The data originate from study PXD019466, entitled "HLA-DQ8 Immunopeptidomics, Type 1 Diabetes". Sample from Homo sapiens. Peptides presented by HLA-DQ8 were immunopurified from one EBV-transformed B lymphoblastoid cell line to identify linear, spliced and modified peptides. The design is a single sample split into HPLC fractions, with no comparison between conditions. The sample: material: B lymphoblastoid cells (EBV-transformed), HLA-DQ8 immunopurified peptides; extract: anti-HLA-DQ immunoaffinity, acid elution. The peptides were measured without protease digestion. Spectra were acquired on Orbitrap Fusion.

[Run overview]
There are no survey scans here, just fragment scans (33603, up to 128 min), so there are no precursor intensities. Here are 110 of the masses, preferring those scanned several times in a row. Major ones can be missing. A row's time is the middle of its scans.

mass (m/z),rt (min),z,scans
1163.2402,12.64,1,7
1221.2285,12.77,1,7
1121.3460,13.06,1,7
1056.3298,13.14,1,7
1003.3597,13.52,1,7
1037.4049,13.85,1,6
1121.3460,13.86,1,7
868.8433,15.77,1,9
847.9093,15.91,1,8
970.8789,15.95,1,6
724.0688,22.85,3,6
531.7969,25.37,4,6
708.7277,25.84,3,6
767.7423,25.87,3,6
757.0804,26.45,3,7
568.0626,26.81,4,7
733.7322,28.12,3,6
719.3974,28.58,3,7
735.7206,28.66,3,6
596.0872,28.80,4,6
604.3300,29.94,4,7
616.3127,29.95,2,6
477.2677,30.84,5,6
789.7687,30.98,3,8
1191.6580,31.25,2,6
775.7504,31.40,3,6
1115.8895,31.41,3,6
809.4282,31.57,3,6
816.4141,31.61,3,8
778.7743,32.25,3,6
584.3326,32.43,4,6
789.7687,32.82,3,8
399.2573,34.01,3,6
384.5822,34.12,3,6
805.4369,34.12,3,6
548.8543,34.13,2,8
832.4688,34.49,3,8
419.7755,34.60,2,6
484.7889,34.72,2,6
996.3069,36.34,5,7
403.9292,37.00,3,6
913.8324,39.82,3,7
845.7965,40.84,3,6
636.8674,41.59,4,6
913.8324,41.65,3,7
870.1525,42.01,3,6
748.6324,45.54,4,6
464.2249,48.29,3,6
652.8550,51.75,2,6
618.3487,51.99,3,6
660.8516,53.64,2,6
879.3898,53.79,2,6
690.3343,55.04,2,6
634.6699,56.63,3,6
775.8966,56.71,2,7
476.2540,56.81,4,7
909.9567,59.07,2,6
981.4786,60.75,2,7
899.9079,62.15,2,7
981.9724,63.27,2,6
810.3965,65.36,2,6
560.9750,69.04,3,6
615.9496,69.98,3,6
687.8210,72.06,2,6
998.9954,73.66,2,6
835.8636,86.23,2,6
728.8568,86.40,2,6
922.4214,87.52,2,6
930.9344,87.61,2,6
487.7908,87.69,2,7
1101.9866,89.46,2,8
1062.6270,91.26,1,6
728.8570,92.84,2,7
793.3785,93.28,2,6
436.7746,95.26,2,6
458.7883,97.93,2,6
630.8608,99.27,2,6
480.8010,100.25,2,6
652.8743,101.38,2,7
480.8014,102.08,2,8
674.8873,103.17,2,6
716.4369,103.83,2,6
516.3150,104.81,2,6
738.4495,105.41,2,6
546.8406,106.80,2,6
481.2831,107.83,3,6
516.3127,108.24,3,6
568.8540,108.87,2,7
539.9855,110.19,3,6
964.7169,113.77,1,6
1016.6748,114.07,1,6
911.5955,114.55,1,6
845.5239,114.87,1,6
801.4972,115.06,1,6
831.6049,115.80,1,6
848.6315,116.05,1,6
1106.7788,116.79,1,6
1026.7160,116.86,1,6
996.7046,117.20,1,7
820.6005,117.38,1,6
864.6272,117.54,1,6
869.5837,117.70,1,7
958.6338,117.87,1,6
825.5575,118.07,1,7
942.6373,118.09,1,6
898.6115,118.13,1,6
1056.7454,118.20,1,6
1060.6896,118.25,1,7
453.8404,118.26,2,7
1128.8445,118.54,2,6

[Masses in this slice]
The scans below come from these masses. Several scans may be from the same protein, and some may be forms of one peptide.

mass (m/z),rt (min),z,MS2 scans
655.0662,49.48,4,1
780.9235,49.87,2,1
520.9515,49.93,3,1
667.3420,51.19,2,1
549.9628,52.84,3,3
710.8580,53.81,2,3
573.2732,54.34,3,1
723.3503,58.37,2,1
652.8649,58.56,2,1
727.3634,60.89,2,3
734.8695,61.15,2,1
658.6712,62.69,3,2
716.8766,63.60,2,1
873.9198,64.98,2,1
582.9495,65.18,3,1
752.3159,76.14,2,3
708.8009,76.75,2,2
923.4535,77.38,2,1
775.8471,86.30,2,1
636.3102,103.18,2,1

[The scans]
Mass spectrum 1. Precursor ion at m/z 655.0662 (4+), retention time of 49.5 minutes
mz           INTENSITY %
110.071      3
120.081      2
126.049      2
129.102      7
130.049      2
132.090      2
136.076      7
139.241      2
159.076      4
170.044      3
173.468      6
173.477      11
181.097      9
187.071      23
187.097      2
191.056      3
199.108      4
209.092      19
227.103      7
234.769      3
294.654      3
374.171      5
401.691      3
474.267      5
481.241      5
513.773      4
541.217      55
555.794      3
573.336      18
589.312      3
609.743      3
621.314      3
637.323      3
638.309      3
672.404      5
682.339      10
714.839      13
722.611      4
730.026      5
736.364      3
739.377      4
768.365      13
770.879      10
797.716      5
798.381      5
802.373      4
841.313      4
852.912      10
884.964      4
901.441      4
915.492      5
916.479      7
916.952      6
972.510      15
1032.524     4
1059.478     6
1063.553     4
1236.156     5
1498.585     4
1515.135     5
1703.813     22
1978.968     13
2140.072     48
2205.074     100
Peak identities: 474.267 [y4], 573.336 [y5], 672.404 [y6], 915.492 [y8], 972.510 [y9], 770.879 [y14(2+)], 1703.813 [y15], 1978.968 [y17], 2205.074 [y19], 797.716 [y21(3+)], 227.103 [b2], 209.092 [b2-18], 1059.478 [b9-18], 199.108 [a2], 159.076 [internal GE-28], 187.071 [internal GE], 374.171 [internal PEF], 110.071 [Imm-H], 120.081 [Imm-F], 136.076 [Imm-Y]
Proposed peptides:
  EPGEPEFKYIGNM[Oxidation]HGNEVVGREL | good

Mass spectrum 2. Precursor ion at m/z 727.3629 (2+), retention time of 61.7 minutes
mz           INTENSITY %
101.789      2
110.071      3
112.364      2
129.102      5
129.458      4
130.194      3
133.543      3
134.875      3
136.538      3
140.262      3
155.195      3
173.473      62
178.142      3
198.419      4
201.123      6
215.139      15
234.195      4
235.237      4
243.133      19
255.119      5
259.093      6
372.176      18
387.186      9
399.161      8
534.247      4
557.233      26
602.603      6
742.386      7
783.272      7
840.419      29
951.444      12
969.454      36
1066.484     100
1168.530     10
Peak identities: 399.161 [y3], 557.233 [y5], 840.419 [y8], 969.454 [y9], 243.133 [b2], 372.176 [b3], 951.444 [y9-18], 215.139 [a2], 110.071 [Imm-H]
Proposed peptides:
  IEEIEGLISAHDQ | firm

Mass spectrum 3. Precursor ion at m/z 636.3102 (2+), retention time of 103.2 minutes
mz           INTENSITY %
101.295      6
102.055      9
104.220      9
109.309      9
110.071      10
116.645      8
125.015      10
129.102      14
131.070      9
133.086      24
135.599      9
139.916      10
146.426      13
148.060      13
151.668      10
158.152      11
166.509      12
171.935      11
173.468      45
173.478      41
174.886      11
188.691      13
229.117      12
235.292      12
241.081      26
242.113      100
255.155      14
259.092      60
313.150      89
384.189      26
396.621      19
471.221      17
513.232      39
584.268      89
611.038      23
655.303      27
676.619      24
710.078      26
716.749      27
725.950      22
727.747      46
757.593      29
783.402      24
Peak identities: 148.060 [y1], 242.113 [b3], 313.150 [b4], 384.189 [b5], 513.232 [b6], 584.268 [b7], 655.303 [b8], 259.092 [y2-18], 229.117 [internal VE], 102.055 [Imm-E]
Proposed peptides:
  [Acetyl]-AAGAAEAAVAAVEE | firm

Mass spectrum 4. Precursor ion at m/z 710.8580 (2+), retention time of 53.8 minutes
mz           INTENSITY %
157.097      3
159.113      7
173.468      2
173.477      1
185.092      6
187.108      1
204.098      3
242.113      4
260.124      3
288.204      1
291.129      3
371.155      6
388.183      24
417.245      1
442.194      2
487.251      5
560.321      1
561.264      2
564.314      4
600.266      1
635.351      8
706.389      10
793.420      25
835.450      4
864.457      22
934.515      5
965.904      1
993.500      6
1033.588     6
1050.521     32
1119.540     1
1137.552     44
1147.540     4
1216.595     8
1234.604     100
Peak identities: 288.204 [y2], 417.245 [y3], 564.314 [y4], 635.351 [y5], 706.389 [y6], 793.420 [y7], 864.457 [y8], 993.500 [y9], 1050.521 [y10], 1137.552 [y11], 1234.604 [y12], 187.108 [b2], 1119.540 [y11-18], 1216.595 [y12-18], 159.113 [a2], 157.097 [internal PS-28], 185.092 [internal PS], 242.113 [internal PSG], 371.155 [internal PSGE], 442.194 [internal PSGEA]
Proposed peptides:
  SVPSGEASAAFERL | firm

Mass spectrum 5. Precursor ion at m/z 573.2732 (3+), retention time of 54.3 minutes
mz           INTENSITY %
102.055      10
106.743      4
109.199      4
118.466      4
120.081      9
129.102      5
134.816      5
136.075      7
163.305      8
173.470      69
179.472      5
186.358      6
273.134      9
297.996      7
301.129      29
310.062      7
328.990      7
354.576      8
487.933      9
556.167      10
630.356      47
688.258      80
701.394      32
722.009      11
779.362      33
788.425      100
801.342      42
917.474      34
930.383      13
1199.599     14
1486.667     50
Peak identities: 630.356 [y6], 701.394 [y7], 788.425 [y8], 917.474 [y9], 301.129 [b2], 688.258 [b5], 801.342 [b6], 930.383 [b7], 1486.667 [b12], 779.362 [b13(2+)], 273.134 [a2], 102.055 [Imm-E], 136.075 [Imm-Y]
Proposed peptides:
  YHEEELESALREAAA | firm

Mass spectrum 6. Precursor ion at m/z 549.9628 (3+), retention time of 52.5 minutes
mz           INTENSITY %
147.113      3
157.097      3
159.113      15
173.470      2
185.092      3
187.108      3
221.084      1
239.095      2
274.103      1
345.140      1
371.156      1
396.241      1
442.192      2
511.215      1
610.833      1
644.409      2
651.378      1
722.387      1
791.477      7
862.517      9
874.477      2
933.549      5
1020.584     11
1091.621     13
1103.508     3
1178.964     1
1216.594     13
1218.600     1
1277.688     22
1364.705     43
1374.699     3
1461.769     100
Relative to scan 4, the neutral mass is about 227.17 Da heavier. Recurring here: scan 4's b2. Shifted by that mass: scan 4's y3 to 644.409 (y5 here), y4 to 791.477 (y6 here), y5 to 862.517 (y7 here), y6 to 933.549 (y8 here), y7 to 1020.584 (y9 here).
Peak identities: 147.113 [y1], 644.409 [y5], 791.477 [y6], 396.241 [y6(2+)], 862.517 [y7], 933.549 [y8], 1020.584 [y9], 1091.621 [y10], 610.833 [y11(2+)], 1277.688 [y12], 1364.705 [y13], 1461.769 [y14], 187.108 [b2], 722.387 [y14-18(2+)], 159.113 [a2], 157.097 [internal PS-28], 185.092 [internal PS], 274.103 [internal SGE], 345.140 [internal SGEA], 371.156 [internal PSGE], 442.192 [internal PSGEA]
Proposed peptides:
  SVPSGEASAAFERLVK | firm

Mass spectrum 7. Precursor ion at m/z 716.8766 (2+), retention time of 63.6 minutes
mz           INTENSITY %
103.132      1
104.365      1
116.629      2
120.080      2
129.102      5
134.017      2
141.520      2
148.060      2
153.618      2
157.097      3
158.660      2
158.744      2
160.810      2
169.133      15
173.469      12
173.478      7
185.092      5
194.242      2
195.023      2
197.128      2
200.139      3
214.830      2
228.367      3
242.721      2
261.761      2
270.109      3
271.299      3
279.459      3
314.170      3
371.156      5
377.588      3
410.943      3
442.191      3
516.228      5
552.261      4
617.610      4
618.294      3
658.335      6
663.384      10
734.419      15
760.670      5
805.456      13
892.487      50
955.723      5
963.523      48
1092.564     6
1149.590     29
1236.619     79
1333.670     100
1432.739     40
Peak identities: 663.384 [y5], 734.419 [y6], 805.456 [y7], 892.487 [y8], 963.523 [y9], 1092.564 [y10], 1149.590 [y11], 1236.619 [y12], 1333.670 [y13], 197.128 [b2], 658.335 [b13(2+)], 169.133 [a2], 1432.739 [precursor], 157.097 [internal PS-28], 185.092 [internal PS], 371.156 [internal PSGE], 442.191 [internal PSGEA], 120.080 [Imm-F]
Proposed peptides:
  VPSGEASAAFERLV | firm

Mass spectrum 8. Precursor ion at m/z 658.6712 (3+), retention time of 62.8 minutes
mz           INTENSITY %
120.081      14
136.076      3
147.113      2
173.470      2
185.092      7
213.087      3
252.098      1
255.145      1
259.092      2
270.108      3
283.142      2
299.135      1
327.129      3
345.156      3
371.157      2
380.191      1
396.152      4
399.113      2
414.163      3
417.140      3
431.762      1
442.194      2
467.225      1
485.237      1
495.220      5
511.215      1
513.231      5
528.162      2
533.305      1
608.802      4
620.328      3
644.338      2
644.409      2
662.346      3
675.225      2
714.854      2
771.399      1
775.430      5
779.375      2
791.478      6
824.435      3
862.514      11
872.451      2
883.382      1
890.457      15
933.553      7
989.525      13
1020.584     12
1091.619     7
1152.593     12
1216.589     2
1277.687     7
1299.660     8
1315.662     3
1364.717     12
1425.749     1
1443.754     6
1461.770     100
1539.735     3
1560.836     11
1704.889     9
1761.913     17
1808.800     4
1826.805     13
Against scan 6, this peptide measures about 326.13 Da heavier. The peaks in common include scan 6's y6, y7, y8, y9, y10, y12, y13 and y14. Shifted by that mass: that scan's b2 to 513.231 (b6 here).
Peak identities: 147.113 [y1], 644.409 [y5], 791.478 [y6], 862.514 [y7], 431.762 [y7(2+)], 933.553 [y8], 1020.584 [y9], 1091.619 [y10], 1277.687 [y12], 1364.717 [y13], 1461.770 [y14], 1560.836 [y15], 824.435 [y16(2+)], 1704.889 [y17], 1761.913 [y18], 620.328 [y19(3+)], 213.087 [b2], 270.108 [b3], 327.129 [b4], 414.163 [b5], 513.231 [b6], 883.382 [b10], 1443.754 [y14-18], 872.451 [y18-18(2+)], 252.098 [b3-18], 396.152 [b5-18], 495.220 [b6-18], 185.092 [a2], 299.135 [a4], 485.237 [a6], 371.157 [internal PSGE], 442.194 [internal PSGEA], 120.081 [Imm-F]
Proposed peptides:
  DPGGSVPSGEASAAFERLVK | firm

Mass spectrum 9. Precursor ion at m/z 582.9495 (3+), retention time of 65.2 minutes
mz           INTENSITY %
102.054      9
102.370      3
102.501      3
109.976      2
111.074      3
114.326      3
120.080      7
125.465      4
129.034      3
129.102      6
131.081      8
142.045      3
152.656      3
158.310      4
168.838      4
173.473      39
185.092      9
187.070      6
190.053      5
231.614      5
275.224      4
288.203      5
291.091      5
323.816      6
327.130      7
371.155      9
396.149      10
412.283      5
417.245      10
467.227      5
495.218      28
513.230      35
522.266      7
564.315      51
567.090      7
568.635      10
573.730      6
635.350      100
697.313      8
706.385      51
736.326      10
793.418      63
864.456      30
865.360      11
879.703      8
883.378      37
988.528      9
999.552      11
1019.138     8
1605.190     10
Against scan 8, this peptide measures about 227.17 Da lighter. Shared peaks include that scan's b4, b6 and b10. Shifted by that mass: scan 8's y5 to 417.245 (y3 here), y6 to 564.315 (y4 here), y7 to 635.350 (y5 here), y8 to 706.385 (y6 here), y9 to 793.418 (y7 here).
Peak identities: 288.203 [y2], 417.245 [y3], 564.315 [y4], 635.350 [y5], 706.385 [y6], 793.418 [y7], 864.456 [y8], 327.130 [b4], 513.230 [b6], 697.313 [b8], 883.378 [b10], 396.149 [b5-18], 495.218 [b6-18], 736.326 [b9-18], 865.360 [b10-18], 185.092 [a2], 187.070 [internal GE], 371.155 [internal PSGE], 102.054 [Imm-E], 120.080 [Imm-F]
Proposed peptides:
  DPGGSVPSGEASAAFERL | firm

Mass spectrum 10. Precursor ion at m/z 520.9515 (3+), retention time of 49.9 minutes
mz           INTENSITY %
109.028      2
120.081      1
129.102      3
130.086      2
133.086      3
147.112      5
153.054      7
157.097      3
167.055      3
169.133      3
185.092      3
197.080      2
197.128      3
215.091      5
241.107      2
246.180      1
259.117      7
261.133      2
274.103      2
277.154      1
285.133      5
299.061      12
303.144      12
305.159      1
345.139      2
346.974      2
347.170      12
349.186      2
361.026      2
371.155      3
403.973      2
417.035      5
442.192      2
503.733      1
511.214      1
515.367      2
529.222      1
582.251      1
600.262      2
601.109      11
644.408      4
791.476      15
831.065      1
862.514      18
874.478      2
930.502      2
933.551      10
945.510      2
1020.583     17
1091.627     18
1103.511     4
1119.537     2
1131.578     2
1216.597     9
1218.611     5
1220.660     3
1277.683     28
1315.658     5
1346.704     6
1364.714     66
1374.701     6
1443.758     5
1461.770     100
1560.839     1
Against scan 6, the neutral mass is about 87.03 Da lighter. Recurring here: scan 6's y6, y7, y8, y9, y10, y12, y13 and y14.
Peak identities: 147.112 [y1], 246.180 [y2], 515.367 [y4], 644.408 [y5], 791.476 [y6], 862.514 [y7], 933.551 [y8], 1020.583 [y9], 1091.627 [y10], 1220.660 [y11], 1277.683 [y12], 1364.714 [y13], 1461.770 [y14], 197.128 [b2], 1315.658 [b13], 129.102 [y1-18], 130.086 [y1-17], 1346.704 [y13-18], 1443.758 [y14-18], 169.133 [a2], 1560.839 [precursor], 157.097 [internal PS-28], 185.092 [internal PS], 274.103 [internal SGE], 345.139 [internal SGEA], 371.155 [internal PSGE], 442.192 [internal PSGEA], 529.222 [internal PSGEAS], 120.081 [Imm-F]
Proposed peptides:
  VPSGEASAAFERLVK | firm

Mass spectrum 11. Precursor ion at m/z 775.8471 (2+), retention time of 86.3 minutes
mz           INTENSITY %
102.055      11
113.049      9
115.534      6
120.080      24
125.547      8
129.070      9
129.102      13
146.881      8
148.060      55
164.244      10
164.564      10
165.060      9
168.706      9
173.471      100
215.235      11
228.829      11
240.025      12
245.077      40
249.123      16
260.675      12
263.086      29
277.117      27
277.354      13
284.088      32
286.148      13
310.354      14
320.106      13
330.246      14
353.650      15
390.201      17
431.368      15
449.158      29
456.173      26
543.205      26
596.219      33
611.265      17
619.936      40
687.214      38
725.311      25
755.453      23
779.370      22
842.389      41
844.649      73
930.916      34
Peak identities: 148.060 [y1], 263.086 [y2], 320.106 [y3], 449.158 [y4], 596.219 [y5], 543.205 [b5], 842.389 [b8], 245.077 [y2-18], 725.311 [b7-18], 390.201 [internal LFE], 456.173 [internal PDEN], 102.055 [Imm-E], 120.080 [Imm-F]
Proposed peptides:
  SPDENSLVLFEGDE | firm

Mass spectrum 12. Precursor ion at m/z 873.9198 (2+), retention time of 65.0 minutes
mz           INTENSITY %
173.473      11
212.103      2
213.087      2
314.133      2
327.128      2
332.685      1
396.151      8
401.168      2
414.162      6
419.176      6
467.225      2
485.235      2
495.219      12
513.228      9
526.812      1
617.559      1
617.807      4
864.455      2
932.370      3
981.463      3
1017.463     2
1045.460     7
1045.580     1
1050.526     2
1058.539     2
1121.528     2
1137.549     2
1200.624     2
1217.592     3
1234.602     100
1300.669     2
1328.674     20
Same neutral mass as scan 9, at another charge and at about the same time. The peaks in common include that scan's b4, b6 and y8.
Peak identities: 864.455 [y8], 1050.526 [y10], 1137.549 [y11], 1234.602 [y12], 617.807 [y12(2+)], 213.087 [b2], 327.128 [b4], 414.162 [b5], 513.228 [b6], 396.151 [b5-18], 495.219 [b6-18], 485.235 [a6], 212.103 [internal PGG]
Proposed peptides:
  DPGGSVPSGEASAAFERL | good

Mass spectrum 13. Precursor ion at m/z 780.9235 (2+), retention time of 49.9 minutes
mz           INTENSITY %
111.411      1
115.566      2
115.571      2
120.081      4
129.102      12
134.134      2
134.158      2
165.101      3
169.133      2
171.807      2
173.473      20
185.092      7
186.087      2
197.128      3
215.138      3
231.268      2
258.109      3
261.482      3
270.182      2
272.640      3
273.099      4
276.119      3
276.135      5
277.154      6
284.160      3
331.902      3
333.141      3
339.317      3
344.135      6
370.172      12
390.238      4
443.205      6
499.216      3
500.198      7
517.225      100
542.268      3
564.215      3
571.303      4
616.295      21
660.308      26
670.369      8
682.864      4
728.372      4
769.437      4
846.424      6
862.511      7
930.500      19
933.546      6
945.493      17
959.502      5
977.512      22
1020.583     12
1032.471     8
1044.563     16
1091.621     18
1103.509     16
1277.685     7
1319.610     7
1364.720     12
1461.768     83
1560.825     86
Same neutral mass as scan 10, at another charge and at about the same time. The peaks in common include that scan's b2, y7, y8, y9, y10, y12, y13 and y14.
Peak identities: 862.511 [y7], 933.546 [y8], 1020.583 [y9], 1091.621 [y10], 1277.685 [y12], 1364.720 [y13], 682.864 [y13(2+)], 1461.768 [y14], 197.128 [b2], 284.160 [b3], 129.102 [y1-18], 169.133 [a2], 258.109 [internal GEA], 120.081 [Imm-F]
Proposed peptides:
  VPSGEASAAFERLVK | firm

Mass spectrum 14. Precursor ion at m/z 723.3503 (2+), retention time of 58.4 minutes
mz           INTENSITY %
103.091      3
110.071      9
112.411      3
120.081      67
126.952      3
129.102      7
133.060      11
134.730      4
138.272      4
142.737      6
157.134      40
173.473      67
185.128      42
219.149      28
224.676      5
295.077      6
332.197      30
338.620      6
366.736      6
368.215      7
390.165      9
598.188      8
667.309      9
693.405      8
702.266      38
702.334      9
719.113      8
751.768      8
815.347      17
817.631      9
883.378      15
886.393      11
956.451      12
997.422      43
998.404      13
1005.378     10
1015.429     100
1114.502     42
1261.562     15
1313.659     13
Peak identities: 133.060 [y1], 702.266 [y6], 815.347 [y7], 886.393 [y8], 1015.429 [y9], 1114.502 [y10], 1261.562 [y11], 185.128 [b2], 332.197 [b3], 1313.659 [b12], 997.422 [y9-18], 998.404 [y9-17], 157.134 [a2], 110.071 [Imm-H], 120.081 [Imm-F]
Proposed peptides:
  ALFVEAIHTDTDN | firm

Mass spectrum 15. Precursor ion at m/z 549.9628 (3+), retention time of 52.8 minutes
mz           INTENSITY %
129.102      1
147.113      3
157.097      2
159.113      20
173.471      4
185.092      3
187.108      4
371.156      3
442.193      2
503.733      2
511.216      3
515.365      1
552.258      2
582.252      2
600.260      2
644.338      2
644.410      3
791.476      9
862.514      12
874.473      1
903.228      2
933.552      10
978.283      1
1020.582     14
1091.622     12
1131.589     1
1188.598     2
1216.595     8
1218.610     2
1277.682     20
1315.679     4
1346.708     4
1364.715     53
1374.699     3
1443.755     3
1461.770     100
Same precursor as scan 6 and at about the same time. Shared peaks include that scan's y6, y7, y8, y9, y10, y12, y13 and y14.
Peak identities: 147.113 [y1], 515.365 [y4], 644.410 [y5], 791.476 [y6], 862.514 [y7], 933.552 [y8], 1020.582 [y9], 1091.622 [y10], 1277.682 [y12], 1364.715 [y13], 1461.770 [y14], 187.108 [b2], 129.102 [y1-18], 1346.708 [y13-18], 1443.755 [y14-18], 159.113 [a2], 157.097 [internal PS-28], 185.092 [internal PS], 371.156 [internal PSGE], 442.193 [internal PSGEA]
Proposed peptides:
  SVPSGEASAAFERLVK | firm

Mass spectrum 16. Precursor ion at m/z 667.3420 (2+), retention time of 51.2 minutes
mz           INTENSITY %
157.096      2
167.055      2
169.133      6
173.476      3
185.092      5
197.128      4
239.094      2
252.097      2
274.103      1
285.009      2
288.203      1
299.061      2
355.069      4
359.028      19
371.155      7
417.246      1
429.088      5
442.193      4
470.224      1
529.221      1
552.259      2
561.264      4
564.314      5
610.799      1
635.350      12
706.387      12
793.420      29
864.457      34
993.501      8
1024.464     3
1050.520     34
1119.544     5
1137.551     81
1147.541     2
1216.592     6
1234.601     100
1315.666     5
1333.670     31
Relative to scan 4, this peptide measures about 87.03 Da lighter. Recurring here: scan 4's y5, y6, y7, y8, y9, y10, y11 and y12.
Peak identities: 288.203 [y2], 417.246 [y3], 564.314 [y4], 635.350 [y5], 706.387 [y6], 793.420 [y7], 864.457 [y8], 993.501 [y9], 1050.520 [y10], 1137.551 [y11], 1234.601 [y12], 197.128 [b2], 470.224 [b5], 1119.544 [y11-18], 1216.592 [y12-18], 169.133 [a2], 1333.670 [precursor], 157.096 [internal PS-28], 185.092 [internal PS], 274.103 [internal SGE], 371.155 [internal PSGE], 442.193 [internal PSGEA], 529.221 [internal PSGEAS]
Proposed peptides:
  VPSGEASAAFERL | firm

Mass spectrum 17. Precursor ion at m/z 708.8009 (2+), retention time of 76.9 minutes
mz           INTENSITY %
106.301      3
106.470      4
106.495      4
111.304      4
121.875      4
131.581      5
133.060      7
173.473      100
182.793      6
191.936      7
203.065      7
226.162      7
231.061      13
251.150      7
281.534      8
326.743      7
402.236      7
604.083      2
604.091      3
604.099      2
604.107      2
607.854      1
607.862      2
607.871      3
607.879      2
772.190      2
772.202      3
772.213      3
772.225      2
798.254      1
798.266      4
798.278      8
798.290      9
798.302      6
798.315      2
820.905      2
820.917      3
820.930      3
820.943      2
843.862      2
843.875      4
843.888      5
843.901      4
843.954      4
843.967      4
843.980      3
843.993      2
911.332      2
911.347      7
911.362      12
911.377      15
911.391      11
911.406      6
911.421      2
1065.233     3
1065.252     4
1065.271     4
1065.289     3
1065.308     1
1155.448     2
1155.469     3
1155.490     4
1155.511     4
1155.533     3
Peak identities: 133.060 [y2], 231.061 [b2], 798.290 [b7], 911.377 [b8], 1155.490 [b10], 203.065 [a2]
Proposed peptides:
  DDDDTVHLPFEGG | good

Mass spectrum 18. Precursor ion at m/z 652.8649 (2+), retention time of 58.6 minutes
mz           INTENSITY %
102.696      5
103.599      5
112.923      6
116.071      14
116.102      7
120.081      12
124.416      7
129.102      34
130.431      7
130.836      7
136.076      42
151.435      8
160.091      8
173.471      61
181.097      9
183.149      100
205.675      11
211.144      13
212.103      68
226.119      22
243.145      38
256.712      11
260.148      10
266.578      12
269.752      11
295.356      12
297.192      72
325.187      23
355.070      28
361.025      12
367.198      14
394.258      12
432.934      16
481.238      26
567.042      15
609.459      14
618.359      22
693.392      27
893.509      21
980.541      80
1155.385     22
Peak identities: 367.198 [y3], 481.238 [y4], 693.392 [y6], 893.509 [y8], 980.541 [y9], 212.103 [b3], 325.187 [b4], 297.192 [a4], 136.076 [Imm-Y]
Proposed peptides:
  GGPISSILVNKYG | firm

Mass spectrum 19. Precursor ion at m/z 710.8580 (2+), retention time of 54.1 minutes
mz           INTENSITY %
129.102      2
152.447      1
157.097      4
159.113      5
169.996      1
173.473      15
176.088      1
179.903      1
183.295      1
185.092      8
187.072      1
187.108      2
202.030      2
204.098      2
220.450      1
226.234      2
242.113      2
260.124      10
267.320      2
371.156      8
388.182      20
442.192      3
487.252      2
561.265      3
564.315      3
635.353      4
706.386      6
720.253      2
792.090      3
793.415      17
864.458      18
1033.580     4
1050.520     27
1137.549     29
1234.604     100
Same precursor as scan 4 and at about the same time. Recurring here: that scan's y4, y5, y6, y7, y8, y10, y11 and y12.
Peak identities: 564.315 [y4], 635.353 [y5], 706.386 [y6], 793.415 [y7], 864.458 [y8], 1050.520 [y10], 1137.549 [y11], 1234.604 [y12], 187.108 [b2], 159.113 [a2], 157.097 [internal PS-28], 185.092 [internal PS], 187.072 [internal GE], 242.113 [internal PSG], 371.156 [internal PSGE], 442.192 [internal PSGEA]
Proposed peptides:
  SVPSGEASAAFERL | firm

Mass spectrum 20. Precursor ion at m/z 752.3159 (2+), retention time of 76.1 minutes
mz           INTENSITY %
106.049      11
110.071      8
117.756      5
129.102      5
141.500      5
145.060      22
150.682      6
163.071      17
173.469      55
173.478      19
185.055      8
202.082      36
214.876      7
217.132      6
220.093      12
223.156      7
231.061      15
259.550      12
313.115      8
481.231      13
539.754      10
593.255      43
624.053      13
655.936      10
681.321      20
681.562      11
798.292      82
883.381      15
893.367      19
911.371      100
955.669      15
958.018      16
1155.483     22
Compared with scan 17, this peptide measures about 87.03 Da heavier. The peaks in common include scan 17's b2, b7, b8 and b10. Shifted by that mass: scan 17's y2 to 220.093 (y3 here).
Peak identities: 106.049 [y1], 163.071 [y2], 220.093 [y3], 593.255 [y6], 231.061 [b2], 798.292 [b7], 911.371 [b8], 1155.483 [b10], 145.060 [y2-18], 202.082 [y3-18], 893.367 [b8-18], 883.381 [a8], 110.071 [Imm-H]
Proposed peptides:
  DDDDTVHLPFEGGS | firm

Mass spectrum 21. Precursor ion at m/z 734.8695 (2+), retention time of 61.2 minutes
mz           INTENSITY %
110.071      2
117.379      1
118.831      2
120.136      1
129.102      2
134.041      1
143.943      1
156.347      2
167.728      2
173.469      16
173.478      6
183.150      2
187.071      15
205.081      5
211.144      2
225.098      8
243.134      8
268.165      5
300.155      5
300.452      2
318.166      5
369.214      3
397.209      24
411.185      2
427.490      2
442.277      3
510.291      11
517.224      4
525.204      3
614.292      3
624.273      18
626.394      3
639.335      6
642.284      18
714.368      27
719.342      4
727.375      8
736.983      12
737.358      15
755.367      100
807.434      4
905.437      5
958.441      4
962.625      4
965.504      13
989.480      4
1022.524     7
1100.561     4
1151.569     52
Peak identities: 205.081 [y2], 318.166 [y3], 714.368 [y7], 225.098 [b2], 642.284 [b7], 755.367 [b8], 965.504 [b10], 1022.524 [b11], 1151.569 [b12], 187.071 [y2-18], 300.155 [y3-18], 525.204 [b6-18], 624.273 [b7-18], 737.358 [b8-18], 614.292 [a7], 727.375 [a8], 183.150 [internal LP-28], 211.144 [internal LP], 243.134 [internal EL], 268.165 [internal PLG], 397.209 [internal PLGE], 510.291 [internal PLGEL], 639.335 [internal PLGELE], 110.071 [Imm-H]
Proposed peptides:
  SHSSGSVLPLGELEG | firm

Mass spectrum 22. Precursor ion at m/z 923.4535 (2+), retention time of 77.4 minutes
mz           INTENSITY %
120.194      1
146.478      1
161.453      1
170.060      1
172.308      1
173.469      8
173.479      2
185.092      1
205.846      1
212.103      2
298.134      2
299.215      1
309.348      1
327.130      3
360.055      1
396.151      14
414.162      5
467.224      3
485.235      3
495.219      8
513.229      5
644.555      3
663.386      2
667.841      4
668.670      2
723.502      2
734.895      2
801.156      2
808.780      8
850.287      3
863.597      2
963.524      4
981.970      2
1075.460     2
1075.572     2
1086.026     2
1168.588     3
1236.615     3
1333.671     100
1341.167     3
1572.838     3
Against scan 9, this peptide measures about 99.07 Da heavier. Shared peaks include scan 9's b4 and b6. Moved by the same mass: that scan's y4 to 663.386 (y5 here), y8 to 963.524 (y9 here).
Peak identities: 663.386 [y5], 963.524 [y9], 1236.615 [y12], 1333.671 [y13], 327.130 [b4], 414.162 [b5], 513.229 [b6], 396.151 [b5-18], 495.219 [b6-18], 185.092 [a2], 485.235 [a6], 212.103 [internal PGG]
Proposed peptides:
  DPGGSVPSGEASAAFERLV | good

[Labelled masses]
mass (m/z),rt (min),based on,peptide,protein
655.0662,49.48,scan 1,EPGEPEFKYIGNM[Oxidation]HGNEVVGREL,CPD
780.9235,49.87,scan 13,VPSGEASAAFERLVK,TNIP1
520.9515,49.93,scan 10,VPSGEASAAFERLVK,TNIP1
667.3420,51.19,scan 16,VPSGEASAAFERL,TNIP1
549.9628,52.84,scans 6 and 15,SVPSGEASAAFERLVK,TNIP1
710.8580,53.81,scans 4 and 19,SVPSGEASAAFERL,TNIP1
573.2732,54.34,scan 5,YHEEELESALREAAA,CPD
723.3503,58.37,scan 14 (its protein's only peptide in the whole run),ALFVEAIHTDTDN,PLA1A (rests on one peptide)
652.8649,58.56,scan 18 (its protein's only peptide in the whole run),GGPISSILVNKYG,SLC16A1 (rests on one peptide)
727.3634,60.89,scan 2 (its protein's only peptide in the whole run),IEEIEGLISAHDQ,ACTN4 (rests on one peptide)
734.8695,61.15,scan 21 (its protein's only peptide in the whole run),SHSSGSVLPLGELEG,CSF1 (rests on one peptide)
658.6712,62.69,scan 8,DPGGSVPSGEASAAFERLVK,TNIP1
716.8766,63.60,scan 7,VPSGEASAAFERLV,TNIP1
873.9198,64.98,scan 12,DPGGSVPSGEASAAFERL,TNIP1
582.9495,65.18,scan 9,DPGGSVPSGEASAAFERL,TNIP1
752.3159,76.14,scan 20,DDDDTVHLPFEGGS,SLC4A7
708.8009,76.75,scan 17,DDDDTVHLPFEGG,SLC4A7
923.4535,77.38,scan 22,DPGGSVPSGEASAAFERLV,TNIP1
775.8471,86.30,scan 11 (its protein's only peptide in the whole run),SPDENSLVLFEGDE,SEMA7A (rests on one peptide)
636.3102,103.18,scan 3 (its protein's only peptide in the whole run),[Acetyl]-AAGAAEAAVAAVEE,GLRX3 (rests on one peptide)

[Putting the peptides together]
- Scans 1 and 5: 2 peptides of Carboxypeptidase D (CPD, O75976). These scans cover residues 59-73 and 551-573 of its 1380 residues.
- Scans 4, 6, 7, 8, 9, 10, 12, 13, 15, 16, 19 and 22: 8 peptides of TNFAIP3-interacting protein 1 (TNIP1, Q15025). These scans cover residues 11-30 of its 636 residues.
- Scans 17 and 20: 2 peptides of Sodium bicarbonate cotransporter 3 (SLC4A7, Q9Y6M7). These scans cover residues 1163-1176 of its 1214 residues.